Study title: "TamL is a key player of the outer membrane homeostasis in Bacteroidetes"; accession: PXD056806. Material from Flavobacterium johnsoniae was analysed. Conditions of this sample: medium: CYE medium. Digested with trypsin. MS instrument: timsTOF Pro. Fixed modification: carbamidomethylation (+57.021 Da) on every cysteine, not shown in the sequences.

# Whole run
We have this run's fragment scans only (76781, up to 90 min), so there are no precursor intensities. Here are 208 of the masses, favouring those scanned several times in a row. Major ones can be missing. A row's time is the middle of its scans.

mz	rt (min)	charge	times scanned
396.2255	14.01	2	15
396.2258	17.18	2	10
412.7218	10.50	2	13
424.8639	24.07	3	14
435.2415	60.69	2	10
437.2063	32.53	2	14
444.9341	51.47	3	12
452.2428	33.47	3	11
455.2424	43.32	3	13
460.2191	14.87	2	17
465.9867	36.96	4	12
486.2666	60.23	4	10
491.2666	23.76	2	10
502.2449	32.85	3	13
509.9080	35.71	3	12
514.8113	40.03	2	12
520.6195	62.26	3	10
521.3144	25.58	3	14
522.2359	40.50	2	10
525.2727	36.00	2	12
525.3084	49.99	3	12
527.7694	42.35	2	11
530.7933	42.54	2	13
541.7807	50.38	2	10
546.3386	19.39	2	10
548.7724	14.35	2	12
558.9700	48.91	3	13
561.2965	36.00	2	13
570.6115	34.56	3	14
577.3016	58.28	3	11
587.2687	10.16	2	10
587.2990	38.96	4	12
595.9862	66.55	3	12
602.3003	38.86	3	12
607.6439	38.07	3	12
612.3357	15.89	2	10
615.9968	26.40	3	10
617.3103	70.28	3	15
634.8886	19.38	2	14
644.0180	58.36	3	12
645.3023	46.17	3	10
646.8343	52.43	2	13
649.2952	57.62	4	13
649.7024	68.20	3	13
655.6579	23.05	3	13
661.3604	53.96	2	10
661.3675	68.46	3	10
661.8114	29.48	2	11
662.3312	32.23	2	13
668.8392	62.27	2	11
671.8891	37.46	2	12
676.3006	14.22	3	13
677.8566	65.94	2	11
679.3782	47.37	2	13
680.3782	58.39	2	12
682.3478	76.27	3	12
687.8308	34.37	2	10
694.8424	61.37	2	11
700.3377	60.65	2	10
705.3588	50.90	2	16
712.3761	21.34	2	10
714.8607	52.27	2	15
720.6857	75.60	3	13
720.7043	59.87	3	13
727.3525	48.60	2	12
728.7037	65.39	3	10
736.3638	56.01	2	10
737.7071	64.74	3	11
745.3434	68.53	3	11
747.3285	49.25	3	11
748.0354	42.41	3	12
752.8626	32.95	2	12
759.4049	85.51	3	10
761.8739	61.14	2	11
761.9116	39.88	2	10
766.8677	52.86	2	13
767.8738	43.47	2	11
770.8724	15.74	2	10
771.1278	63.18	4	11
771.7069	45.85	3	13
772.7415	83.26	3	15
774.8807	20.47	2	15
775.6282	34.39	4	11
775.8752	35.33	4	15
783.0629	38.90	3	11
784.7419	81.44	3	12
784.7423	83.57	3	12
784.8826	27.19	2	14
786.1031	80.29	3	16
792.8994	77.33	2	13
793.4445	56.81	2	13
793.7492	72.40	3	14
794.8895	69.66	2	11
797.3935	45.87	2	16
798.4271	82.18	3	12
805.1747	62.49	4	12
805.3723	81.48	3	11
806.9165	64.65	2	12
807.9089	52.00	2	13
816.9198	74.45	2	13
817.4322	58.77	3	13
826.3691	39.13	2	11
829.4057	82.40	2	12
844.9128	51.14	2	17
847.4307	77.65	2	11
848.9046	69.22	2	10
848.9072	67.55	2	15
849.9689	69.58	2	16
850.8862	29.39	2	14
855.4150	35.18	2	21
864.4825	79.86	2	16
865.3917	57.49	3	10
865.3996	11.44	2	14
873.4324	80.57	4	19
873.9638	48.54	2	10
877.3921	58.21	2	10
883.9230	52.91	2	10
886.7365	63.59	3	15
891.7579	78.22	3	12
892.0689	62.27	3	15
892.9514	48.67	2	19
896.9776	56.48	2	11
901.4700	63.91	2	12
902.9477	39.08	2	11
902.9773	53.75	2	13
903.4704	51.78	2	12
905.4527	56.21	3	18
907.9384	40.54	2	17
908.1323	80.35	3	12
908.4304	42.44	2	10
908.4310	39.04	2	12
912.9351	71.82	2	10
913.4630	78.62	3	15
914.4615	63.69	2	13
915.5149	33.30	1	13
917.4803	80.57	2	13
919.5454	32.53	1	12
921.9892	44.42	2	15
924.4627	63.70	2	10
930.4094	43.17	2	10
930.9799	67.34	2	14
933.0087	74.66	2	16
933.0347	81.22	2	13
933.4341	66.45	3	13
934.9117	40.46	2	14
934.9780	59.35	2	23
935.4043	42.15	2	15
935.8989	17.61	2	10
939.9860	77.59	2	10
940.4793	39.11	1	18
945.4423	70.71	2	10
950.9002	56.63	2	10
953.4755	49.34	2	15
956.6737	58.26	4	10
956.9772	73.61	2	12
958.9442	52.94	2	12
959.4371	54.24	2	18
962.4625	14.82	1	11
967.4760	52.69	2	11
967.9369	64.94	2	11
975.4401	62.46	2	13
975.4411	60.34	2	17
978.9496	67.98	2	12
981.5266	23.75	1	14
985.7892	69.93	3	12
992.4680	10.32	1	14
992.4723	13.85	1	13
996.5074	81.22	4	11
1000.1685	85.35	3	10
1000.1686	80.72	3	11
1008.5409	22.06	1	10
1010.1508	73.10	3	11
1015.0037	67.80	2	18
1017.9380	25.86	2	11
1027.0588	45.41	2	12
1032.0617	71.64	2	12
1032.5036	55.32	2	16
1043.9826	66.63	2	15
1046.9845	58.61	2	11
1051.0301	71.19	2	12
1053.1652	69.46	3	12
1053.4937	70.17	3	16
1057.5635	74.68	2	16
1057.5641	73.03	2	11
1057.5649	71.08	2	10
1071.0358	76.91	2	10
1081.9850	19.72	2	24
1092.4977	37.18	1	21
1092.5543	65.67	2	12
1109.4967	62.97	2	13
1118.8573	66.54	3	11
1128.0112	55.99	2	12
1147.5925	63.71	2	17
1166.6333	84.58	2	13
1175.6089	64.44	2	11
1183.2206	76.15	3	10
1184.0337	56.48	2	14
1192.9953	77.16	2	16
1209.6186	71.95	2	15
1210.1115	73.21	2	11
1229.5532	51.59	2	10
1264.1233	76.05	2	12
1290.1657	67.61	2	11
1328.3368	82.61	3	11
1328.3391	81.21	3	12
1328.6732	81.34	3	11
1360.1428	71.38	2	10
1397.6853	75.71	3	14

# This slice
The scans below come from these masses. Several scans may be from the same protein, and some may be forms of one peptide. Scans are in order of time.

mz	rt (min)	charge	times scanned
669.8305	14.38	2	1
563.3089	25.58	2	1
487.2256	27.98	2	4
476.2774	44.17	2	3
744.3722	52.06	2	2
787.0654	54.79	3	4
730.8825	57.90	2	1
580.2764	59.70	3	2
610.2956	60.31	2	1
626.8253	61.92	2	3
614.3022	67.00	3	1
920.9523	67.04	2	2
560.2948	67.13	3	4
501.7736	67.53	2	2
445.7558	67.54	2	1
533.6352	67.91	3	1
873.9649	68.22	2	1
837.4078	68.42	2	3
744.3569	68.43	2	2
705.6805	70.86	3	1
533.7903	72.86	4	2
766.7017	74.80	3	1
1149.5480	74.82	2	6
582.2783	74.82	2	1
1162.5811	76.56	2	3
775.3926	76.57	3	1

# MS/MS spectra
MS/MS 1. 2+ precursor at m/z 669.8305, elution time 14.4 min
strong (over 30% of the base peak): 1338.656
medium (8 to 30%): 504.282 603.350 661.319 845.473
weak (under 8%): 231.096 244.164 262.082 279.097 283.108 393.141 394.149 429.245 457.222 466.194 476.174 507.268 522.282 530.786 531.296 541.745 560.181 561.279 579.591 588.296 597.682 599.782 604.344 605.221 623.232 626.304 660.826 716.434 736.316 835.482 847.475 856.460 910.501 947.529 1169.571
Marked peaks: y5 (504.282), y6 (603.350), y7 (716.434), y8 (845.473), y10^2 (530.786), y11^2 (588.296), b2 (279.097), b3 (393.141), b5 (623.232), b6 (736.316), y4-18 (429.245), b4-18 (476.174), b5-18 (605.221), precursor-18^2 (660.826), precursor-17^2 (661.319), precursor (1338.656)
Putative peptide: YDNTEIVGDKGK 99%
Protein: Predicted dehydrogenase (SAMN05444388_101633, A0A1M5H0A1)

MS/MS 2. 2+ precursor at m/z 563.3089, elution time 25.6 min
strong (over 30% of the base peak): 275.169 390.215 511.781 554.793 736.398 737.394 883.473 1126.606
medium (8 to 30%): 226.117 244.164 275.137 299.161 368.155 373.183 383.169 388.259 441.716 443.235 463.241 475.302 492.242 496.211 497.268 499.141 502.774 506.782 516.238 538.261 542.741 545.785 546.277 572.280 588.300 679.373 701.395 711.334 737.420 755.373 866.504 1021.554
Marked peaks: y3 (275.169), y4 (388.259), y6 (679.373), y7 (736.398), y8 (883.473), b3 (390.215), b2-17 (226.117), b3-17 (373.183), precursor-17^2 (554.793)
Putative peptide: NKFGYQLGAK 99%
Protein: RemB (remB, A5FJC9)

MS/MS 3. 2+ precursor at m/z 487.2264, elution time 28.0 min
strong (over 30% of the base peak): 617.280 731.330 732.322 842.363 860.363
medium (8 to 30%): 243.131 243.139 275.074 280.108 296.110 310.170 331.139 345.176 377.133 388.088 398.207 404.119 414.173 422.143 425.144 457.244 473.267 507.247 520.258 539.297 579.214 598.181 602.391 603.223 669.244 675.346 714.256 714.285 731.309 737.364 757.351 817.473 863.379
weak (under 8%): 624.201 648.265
Marked peaks: y3 (457.244), y4 (617.280), y5 (731.309), y6 (860.363), b2 (243.131), y5-17 (714.285), y6-18 (842.363)
Putative peptide: LENCFYK 99%
Protein: RemB (remB, A5FJC9)

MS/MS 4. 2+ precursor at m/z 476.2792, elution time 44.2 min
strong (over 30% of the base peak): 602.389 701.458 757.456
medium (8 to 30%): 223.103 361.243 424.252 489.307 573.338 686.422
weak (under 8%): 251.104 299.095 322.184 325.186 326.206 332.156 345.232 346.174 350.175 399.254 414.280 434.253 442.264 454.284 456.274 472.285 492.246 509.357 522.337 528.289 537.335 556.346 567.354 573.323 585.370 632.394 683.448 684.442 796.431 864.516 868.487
Marked peaks: y3 (361.243), y4 (489.307), y5 (602.389), y6 (701.458), y7 (864.516), b2 (251.104), b3 (350.175), y4-17 (472.285), y5-17 (585.370), y6-18 (683.448), y6-17 (684.442), y7-17^2 (424.252), b3-18 (332.156)
Putative peptide: SYVLQTLK 99%
Protein: DNA-binding transcriptional regulator, AcrR family (SAMN05444388_10345, A0A1M5KEN5)

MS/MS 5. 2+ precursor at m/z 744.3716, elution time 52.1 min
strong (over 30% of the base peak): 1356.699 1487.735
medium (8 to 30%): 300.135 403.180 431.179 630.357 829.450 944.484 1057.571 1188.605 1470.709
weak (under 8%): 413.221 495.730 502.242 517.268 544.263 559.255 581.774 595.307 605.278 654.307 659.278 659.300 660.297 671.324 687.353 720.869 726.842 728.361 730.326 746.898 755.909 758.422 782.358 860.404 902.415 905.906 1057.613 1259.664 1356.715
Marked peaks: y5 (630.357), y6 (758.422), y7 (829.450), y8 (944.484), y9 (1057.571), y10 (1188.605), y12 (1356.699), b3 (300.135), b4 (431.179), b5 (544.263), b6 (659.300), b7 (730.326), precursor (1487.735), int. PAML (413.221)
Putative peptide: MPAMLDAQNQLQK 99%
Protein: Periplasmic chaperone for outer membrane proteins Skp (SAMN05444388_101224, A0A1M5G2K7)

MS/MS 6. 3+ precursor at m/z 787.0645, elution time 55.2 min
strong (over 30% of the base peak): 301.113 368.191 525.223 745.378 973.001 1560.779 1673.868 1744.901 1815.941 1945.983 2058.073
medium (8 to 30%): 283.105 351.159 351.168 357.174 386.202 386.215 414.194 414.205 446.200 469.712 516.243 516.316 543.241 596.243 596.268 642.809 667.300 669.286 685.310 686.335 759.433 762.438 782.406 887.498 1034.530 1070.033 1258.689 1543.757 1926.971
Marked peaks: none
Putative peptide: unassigned
A peptide near this m/z would explain some peaks: EGNIEAAIAACDKQQGSVANAIK (3+), giving b3 (301.113), y5 (516.316), b5 (543.241), y8 (759.433), y9 (887.498), y15 (1560.779), y16 (1673.868), y17 (1744.901), y18 (1815.941), y20 (2058.073)

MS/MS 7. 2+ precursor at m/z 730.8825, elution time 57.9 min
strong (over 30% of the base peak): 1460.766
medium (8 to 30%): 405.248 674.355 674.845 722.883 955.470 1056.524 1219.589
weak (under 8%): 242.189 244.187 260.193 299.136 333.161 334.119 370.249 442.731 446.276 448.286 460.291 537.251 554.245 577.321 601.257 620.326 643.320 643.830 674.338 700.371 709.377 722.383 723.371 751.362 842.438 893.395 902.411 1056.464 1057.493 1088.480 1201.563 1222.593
Marked peaks: y2 (260.193), y3 (446.276), y4 (577.321), y7 (955.470), y8 (1056.524), y9 (1219.589), y10^2 (674.338), b2 (242.189), b3 (405.248), b7^2 (442.731), b9 (1201.563), precursor-17^2 (722.383), precursor (1460.766)
Putative peptide: IKYTNTYMWLK 99%
Protein: RemB (remB, A5FJC9)

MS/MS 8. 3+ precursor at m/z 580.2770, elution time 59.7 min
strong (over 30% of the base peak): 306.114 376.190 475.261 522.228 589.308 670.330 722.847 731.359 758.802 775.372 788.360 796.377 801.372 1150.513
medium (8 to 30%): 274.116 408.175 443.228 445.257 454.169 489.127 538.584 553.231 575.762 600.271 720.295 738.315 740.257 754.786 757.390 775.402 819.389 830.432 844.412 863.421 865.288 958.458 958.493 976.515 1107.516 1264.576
Marked peaks: y3 (376.190), y4 (475.261), y5 (589.308), y6 (775.372), y13^2 (796.377), b9 (1150.513), b9^2 (575.762), b10 (1264.576), y7-18 (844.412), y8-17 (958.458)
Putative peptide: FMANHYLSWNVSNR 90%
Protein: RemB (remB, A5FJC9)

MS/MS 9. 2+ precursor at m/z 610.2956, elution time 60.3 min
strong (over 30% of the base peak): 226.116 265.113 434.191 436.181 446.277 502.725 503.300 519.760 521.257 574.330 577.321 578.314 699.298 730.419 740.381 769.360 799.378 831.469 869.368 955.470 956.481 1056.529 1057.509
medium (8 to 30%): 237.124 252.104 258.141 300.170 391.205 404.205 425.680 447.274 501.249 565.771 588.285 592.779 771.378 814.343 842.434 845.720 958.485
Relative to scan 7, this peptide measures about 241.17 Da lighter. Shared peaks include scan 7's y3, y4, y7 and y8.
Marked peaks: y3 (446.277), y4 (577.321), y5 (740.381), y7 (955.470), y8 (1056.529), b2 (265.113), y8-18^2 (519.760), a2 (237.124)
Putative peptide: YTNTYMWLK 99%
Protein: RemB (remB, A5FJC9)

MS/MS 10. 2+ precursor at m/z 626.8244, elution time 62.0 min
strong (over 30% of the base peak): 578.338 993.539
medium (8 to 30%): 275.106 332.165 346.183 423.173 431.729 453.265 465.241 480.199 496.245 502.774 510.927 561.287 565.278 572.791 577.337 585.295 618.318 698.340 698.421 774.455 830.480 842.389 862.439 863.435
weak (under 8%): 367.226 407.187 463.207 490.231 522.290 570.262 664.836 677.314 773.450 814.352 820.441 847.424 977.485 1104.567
Marked peaks: y5 (577.337), y7 (773.450), y8 (830.480), y9 (993.539), b3 (423.173), b4 (480.199), y10-17 (1104.567), b8-18 (842.389), precursor-17^2 (618.318)
Putative peptide: MQYGPVPSFVK 90%
Protein: Antitoxin SocA-like Panacea domain-containing protein (Fjoh_3615, A5FDU0)

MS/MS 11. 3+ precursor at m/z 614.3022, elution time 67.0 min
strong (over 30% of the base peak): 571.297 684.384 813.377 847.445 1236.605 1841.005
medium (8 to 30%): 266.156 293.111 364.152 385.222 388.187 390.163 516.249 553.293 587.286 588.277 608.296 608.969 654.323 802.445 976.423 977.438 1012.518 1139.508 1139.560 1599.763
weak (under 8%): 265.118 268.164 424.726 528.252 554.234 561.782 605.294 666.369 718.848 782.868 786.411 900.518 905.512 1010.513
Marked peaks: y3 (385.222), y4 (571.297), y5 (684.384), y6 (847.445), y7 (1010.513), y8 (1139.560), y9 (1236.605), y10^2 (654.323), y11^2 (718.848), y12 (1599.763), b5 (605.294), y4-18 (553.293), y5-18 (666.369), b3-17 (388.187), b4-18 (516.249), b5-18 (587.286), b5-17 (588.277), b7-18 (813.377), b8-18 (976.423), b8-17 (977.438), b9-18 (1139.508), precursor-18^3 (608.296), int. YE-28 (265.118), int. YE (293.111), int. YEA (364.152)
Putative peptide: QIYEAPEYYLWTHK 99%
Protein: KDO2-lipid IV(A) lauroyltransferase (SAMN05444388_11431, A0A1M5UKN0)

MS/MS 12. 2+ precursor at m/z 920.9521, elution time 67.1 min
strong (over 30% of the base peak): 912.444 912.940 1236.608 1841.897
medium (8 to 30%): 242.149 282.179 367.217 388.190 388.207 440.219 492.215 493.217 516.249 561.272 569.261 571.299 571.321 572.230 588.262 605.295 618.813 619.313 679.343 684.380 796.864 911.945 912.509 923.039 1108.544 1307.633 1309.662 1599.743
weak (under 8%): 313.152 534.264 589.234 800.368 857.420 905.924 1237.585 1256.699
The same neutral mass as scan 11, in a different charge state and at about the same time. The peaks in common include that scan's b5, y4, y5, y9 and y12.
Marked peaks: y4 (571.299), y5 (684.380), y9 (1236.608), y9^2 (618.813), y10 (1307.633), y12 (1599.743), y12^2 (800.368), b2 (242.149), b4 (534.264), b5 (605.295), y8-18^2 (561.272), b3-17 (388.190), b4-18 (516.249), b5-17 (588.262), precursor-18^2 (911.945), precursor-17^2 (912.444), int. YYL (440.219), int. EYYL (569.261), precursor-17^2 13C (912.940)
Putative peptide: QIYEAPEYYLWTHK 90%
Protein: KDO2-lipid IV(A) lauroyltransferase (SAMN05444388_11431, A0A1M5UKN0)

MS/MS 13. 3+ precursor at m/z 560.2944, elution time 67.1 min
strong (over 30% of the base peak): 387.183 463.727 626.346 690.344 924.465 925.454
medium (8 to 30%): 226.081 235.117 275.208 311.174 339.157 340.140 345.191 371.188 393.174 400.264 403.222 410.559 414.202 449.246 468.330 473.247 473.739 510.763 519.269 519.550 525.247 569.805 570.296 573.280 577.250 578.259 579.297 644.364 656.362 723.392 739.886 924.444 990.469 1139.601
Marked peaks: y5 (577.250), y6 (690.344), y7^2 (414.202), y8 (924.444), y9^2 (519.269), y10^2 (569.805), y11^2 (626.346), y9-17^2 (510.763), b2-18 (226.081), int. TLPH (449.246)
Putative peptide: ENLALTLPHLSDAER 99%
Protein: KDO2-lipid IV(A) lauroyltransferase (SAMN05444388_11431, A0A1M5UKN0)

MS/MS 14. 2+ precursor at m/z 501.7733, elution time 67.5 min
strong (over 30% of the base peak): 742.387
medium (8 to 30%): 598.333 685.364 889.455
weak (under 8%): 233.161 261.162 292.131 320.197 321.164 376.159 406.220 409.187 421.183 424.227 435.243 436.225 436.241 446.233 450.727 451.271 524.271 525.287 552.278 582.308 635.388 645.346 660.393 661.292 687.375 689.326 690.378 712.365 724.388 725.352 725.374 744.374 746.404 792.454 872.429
Marked peaks: y3 (451.271), y4 (598.333), y5 (685.364), y6 (742.387), y7 (889.455), b2 (261.162), b5 (552.278), y6-18 (724.388), y6-17 (725.352), y7-17 (872.429), y7-18^2 (436.225), a2 (233.161), int. FGS (292.131)
Putative peptide: LFGSFIYR 99%
Protein: RemB (remB, A5FJC9)

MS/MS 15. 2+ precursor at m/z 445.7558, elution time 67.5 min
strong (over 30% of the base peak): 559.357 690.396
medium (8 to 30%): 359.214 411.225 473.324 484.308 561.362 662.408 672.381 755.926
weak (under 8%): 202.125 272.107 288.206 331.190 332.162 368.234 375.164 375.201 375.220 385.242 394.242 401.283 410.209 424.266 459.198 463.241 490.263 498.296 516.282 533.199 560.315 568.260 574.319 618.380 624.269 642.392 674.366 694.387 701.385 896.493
Marked peaks: y2 (288.206), y3 (401.283), y5 (559.357), y6 (690.396), b3 (332.162), y6-18 (672.381), int. SAIL (385.242)
Putative peptide: SLMSAILR 85%
Protein: Beta-carotene 15,15'-monooxygenase (SAMN05444388_105143, A0A1M5NVV2)

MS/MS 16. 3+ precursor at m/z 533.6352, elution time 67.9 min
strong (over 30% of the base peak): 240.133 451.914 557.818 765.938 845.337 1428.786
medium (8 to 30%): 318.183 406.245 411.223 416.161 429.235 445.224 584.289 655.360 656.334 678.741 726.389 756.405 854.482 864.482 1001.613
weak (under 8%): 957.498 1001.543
Marked peaks: y7 (854.482), y8 (1001.543), y9^2 (557.818), y12 (1428.786)
Putative peptide: AVNSLLFVTHQLEK 90%
Protein: Antitoxin SocA-like Panacea domain-containing protein (Fjoh_3615, A5FDU0)

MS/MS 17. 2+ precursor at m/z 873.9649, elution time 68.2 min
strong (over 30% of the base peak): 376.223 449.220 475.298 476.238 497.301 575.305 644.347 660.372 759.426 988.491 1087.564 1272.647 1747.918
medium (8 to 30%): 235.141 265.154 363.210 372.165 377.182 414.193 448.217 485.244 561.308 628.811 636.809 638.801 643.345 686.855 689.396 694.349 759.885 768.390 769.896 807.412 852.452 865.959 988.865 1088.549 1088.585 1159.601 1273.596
Marked peaks: y4 (476.238), y5 (575.305), y10 (1087.564), y12 (1272.647), b3 (376.223), b4 (475.298), b6 (660.372), b6-17 (643.345), int. YVN (377.182), int. YVNA (448.217)
Putative peptide: VIYVNAVNDALVEEAK 90%
Protein: RemB (remB, A5FJC9)

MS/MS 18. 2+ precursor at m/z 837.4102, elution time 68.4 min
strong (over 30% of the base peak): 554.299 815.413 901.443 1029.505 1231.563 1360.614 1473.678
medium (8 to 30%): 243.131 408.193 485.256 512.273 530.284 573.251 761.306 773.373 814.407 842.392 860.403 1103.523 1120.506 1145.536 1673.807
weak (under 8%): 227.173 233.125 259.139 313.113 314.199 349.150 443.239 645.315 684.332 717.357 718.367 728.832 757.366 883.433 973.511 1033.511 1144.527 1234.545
Marked peaks: y4 (554.299), y5 (717.357), y6 (814.407), y7 (901.443), y9 (1029.505), y10 (1144.527), y11 (1231.563), y12 (1360.614), y13 (1473.678), b5 (530.284), b6 (645.315), b8 (773.373), b9 (860.403), b11 (1120.506), y7-18 (883.433), y13-17^2 (728.832), b5-18 (512.273), b7-18 (684.332), b9-18 (842.392), precursor (1673.807), int. PYF (408.193)
Putative peptide: SLLESDGASPYPYFK 99%
Protein: RemB (remB, A5FJC9)

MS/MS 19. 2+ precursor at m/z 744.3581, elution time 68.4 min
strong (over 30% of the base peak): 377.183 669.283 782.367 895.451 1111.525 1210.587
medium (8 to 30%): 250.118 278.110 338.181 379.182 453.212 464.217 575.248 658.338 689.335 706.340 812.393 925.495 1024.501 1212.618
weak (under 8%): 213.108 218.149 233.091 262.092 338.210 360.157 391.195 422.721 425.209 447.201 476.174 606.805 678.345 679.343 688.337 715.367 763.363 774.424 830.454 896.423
Marked peaks: y2 (338.181), y3 (453.212), y5 (669.283), y6 (782.367), y7 (895.451), y8 (1024.501), y9 (1111.525), y10 (1210.587), b2 (278.110), b3 (377.183), b4 (464.217), b6 (706.340), b3-17 (360.157), b5-18 (575.248), b6-18 (688.337), a2 (250.118), a6 (678.345)
Putative peptide: NYVSEILTDDYR 99%
Protein: DNA-binding transcriptional regulator, AcrR family (SAMN05444388_10345, A0A1M5KEN5)

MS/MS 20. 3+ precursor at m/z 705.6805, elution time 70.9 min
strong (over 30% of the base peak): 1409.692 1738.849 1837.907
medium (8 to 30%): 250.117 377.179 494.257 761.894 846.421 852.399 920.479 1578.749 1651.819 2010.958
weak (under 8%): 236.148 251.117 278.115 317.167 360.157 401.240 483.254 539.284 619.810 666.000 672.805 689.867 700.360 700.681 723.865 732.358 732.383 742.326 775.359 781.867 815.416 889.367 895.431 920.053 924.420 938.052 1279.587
Against scan 19, the neutral mass is about 627.32 Da heavier. Shared peaks include scan 19's b2 and b3. Shifted by that mass: scan 19's y6 to 1409.692 (y11 here), y8 to 1651.819 (y13 here), y9 to 1738.849 (y14 here), y10 to 1837.907 (y15 here).
Marked peaks: y7^2 (483.254), y11 (1409.692), y12^2 (761.894), y13 (1651.819), y14 (1738.849), y15 (1837.907), b2 (278.115), b3 (377.179), b8 (920.479), y10-17 (1279.587), b3-17 (360.157), a2 (250.117)
Putative peptide: NYVSEILTDDYRLEQEK 90%
Protein: DNA-binding transcriptional regulator, AcrR family (SAMN05444388_10345, A0A1M5KEN5)

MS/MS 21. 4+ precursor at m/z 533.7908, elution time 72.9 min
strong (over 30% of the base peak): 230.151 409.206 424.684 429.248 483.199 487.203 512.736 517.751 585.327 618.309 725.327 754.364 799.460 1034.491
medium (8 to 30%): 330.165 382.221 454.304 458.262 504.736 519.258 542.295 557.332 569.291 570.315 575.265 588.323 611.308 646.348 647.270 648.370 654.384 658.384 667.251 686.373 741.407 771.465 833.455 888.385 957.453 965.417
Marked peaks: y8 (1034.491), y8^2 (517.751), b5 (557.332), b6 (686.373), b7 (799.460), a7 (771.465)
Putative peptide: VITKDEIVSLYMDHVLEK 60%
Protein: DNA-binding transcriptional regulator, AcrR family (SAMN05444388_10345, A0A1M5KEN5), if the peptide is right

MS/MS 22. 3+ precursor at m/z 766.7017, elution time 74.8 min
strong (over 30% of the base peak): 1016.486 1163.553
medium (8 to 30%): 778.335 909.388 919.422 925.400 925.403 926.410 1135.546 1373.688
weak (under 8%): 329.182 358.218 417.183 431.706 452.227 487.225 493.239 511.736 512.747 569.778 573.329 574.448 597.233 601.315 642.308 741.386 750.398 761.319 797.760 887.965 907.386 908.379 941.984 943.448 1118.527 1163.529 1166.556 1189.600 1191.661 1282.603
Marked peaks: y5 (573.329), y7^2 (431.706), y8 (919.422), y9 (1016.486), y10 (1163.553), y12 (1373.688), b7 (778.335), b8 (925.403), b10 (1135.546), b11 (1282.603), y3-17 (329.182), b4-17 (417.183), b7-17 (761.319), b8-18 (907.386), b8-17 (908.379), b10-17 (1118.527)
Putative peptide: QGFTSEQFPIFPGCENLQAK 90%
Protein: RemB (remB, A5FJC9)

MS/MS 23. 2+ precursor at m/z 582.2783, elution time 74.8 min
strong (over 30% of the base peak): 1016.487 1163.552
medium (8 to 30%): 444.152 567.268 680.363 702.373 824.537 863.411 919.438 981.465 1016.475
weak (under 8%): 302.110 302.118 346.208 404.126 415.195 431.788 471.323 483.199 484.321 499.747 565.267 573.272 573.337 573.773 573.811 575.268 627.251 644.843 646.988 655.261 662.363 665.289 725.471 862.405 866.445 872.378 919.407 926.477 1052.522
Compared with scan 22, the neutral mass is about 1134.54 Da lighter. The peaks in common include scan 22's y5, y8 and y9.
Marked peaks: y3 (346.208), y5 (573.337), y6 (702.373), y7 (862.405), y8 (919.438), y9 (1016.487), y9-18^2 (499.747), precursor-18^2 (573.272), precursor-17^2 (573.773), precursor (1163.552), int. CEN (404.126), int. PGCE (444.152)
Putative peptide: FPGCENLQAK 99%
Protein: RemB (remB, A5FJC9)

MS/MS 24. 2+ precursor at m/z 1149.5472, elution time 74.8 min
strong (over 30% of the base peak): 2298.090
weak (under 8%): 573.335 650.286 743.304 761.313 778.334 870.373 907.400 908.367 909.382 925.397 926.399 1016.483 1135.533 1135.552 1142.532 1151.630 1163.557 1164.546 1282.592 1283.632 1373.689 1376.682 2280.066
Same neutral mass as scan 22, at another charge and at about the same time. The peaks in common include scan 22's b7, b8, b10, b11, y5, y9, y10 and y12.
Marked peaks: y5 (573.335), y9 (1016.483), y10 (1163.557), y12 (1373.689), b6 (650.286), b7 (778.334), b8 (925.397), b10 (1135.533), b11 (1282.592), b7-17 (761.313), b8-18 (907.400), b8-17 (908.367), precursor (2298.090)
Putative peptide: QGFTSEQFPIFPGCENLQAK 90%
Protein: RemB (remB, A5FJC9)

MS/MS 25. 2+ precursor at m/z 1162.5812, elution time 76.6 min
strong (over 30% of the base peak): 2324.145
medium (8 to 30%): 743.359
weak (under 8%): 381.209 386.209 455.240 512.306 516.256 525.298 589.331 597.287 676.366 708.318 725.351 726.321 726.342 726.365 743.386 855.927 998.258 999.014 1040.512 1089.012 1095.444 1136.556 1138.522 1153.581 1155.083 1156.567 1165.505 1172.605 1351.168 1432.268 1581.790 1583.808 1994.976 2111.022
Marked peaks: y5 (589.331), y6 (676.366), y10 (1153.581), y14 (1581.790), y18 (1994.976), b7 (743.359), b10 (1040.512), y10-17 (1136.556), b6-18 (597.287), b7-17 (726.321), precursor (2324.145)
Putative peptide: ITDPSTQPSIMSYLNSPTFPK 90%
Protein: Hypothetical lipoprotein (Fjoh_0050, A5FNX9)

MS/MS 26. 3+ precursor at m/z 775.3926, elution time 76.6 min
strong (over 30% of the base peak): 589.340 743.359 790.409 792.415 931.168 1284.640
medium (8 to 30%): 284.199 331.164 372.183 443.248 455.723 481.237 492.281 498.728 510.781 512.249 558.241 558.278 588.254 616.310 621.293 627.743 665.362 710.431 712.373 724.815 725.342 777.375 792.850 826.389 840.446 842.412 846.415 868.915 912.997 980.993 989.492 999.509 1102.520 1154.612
Marked peaks: y4 (492.281), y5 (589.340), y7 (790.409), y11 (1284.640), b7 (743.359), y8-18^2 (443.248), y15-18^2 (846.415), y18-17^2 (989.492), b7-18 (725.342)
Putative peptide: ITDPSTQPSIMSYLNSPTFPK 90%
Protein: Hypothetical lipoprotein (Fjoh_0050, A5FNX9)

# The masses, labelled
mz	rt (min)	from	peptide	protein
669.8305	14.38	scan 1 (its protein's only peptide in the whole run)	YDNTEIVGDKGK	Predicted dehydrogenase (A0A1M5H0A1) (rests on one peptide)
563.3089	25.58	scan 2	NKFGYQLGAK	remB
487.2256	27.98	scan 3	LENCFYK	remB
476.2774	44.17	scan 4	SYVLQTLK	DNA-binding transcriptional regulator, AcrR family (A0A1M5KEN5)
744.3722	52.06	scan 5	MPAMLDAQNQLQK	Periplasmic chaperone for outer membrane proteins Skp (A0A1M5G2K7)
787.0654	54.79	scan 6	no label	-
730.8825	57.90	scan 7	IKYTNTYMWLK	remB
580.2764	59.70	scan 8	FMANHYLSWNVSNR	remB
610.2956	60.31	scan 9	YTNTYMWLK	remB
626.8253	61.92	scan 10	MQYGPVPSFVK	Antitoxin SocA-like Panacea domain-containing protein (A5FDU0)
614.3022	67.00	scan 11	QIYEAPEYYLWTHK	KDO2-lipid IV(A) lauroyltransferase (A0A1M5UKN0)
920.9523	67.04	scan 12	QIYEAPEYYLWTHK	KDO2-lipid IV(A) lauroyltransferase (A0A1M5UKN0)
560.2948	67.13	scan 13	ENLALTLPHLSDAER	KDO2-lipid IV(A) lauroyltransferase (A0A1M5UKN0)
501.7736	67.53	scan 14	LFGSFIYR	remB
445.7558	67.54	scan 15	SLMSAILR	Beta-carotene 15,15'-monooxygenase (A0A1M5NVV2)
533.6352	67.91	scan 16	AVNSLLFVTHQLEK	Antitoxin SocA-like Panacea domain-containing protein (A5FDU0)
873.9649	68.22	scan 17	VIYVNAVNDALVEEAK	remB
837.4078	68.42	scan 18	SLLESDGASPYPYFK	remB
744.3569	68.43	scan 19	NYVSEILTDDYR	DNA-binding transcriptional regulator, AcrR family (A0A1M5KEN5)
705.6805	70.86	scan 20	NYVSEILTDDYRLEQEK	DNA-binding transcriptional regulator, AcrR family (A0A1M5KEN5)
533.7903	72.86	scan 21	VITKDEIVSLYMDHVLEK (uncertain)	DNA-binding transcriptional regulator, AcrR family (A0A1M5KEN5), if the peptide is right
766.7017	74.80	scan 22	QGFTSEQFPIFPGCENLQAK	remB
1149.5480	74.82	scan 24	QGFTSEQFPIFPGCENLQAK	remB
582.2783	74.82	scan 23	FPGCENLQAK	remB
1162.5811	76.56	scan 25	ITDPSTQPSIMSYLNSPTFPK	Hypothetical lipoprotein (A5FNX9)
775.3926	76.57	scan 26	ITDPSTQPSIMSYLNSPTFPK	Hypothetical lipoprotein (A5FNX9)

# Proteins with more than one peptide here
- Scans 2, 3, 7, 8, 9, 14, 17, 18, 22, 23 and 24: 10 peptides of RemB (remB, A5FJC9). These scans cover residues 24-43, 45-51, 90-105, 375-389, 397-407, 423-436, 519-528 and 661-668 of its 702 residues.
- Scans 4, 19 and 20: 3 peptides of DNA-binding transcriptional regulator, AcrR family (SAMN05444388_10345, A0A1M5KEN5). These scans cover residues 102-109 and 130-146 of its 220 residues. Scan 21 may belong here too.
- Scans 10 and 16: 2 peptides of Antitoxin SocA-like Panacea domain-containing protein (Fjoh_3615, A5FDU0). These scans cover residues 11-24 and 57-67 of its 170 residues.
- Scans 11, 12 and 13: 2 peptides of KDO2-lipid IV(A) lauroyltransferase (SAMN05444388_11431, A0A1M5UKN0). These scans cover residues 48-62 and 270-283 of its 290 residues.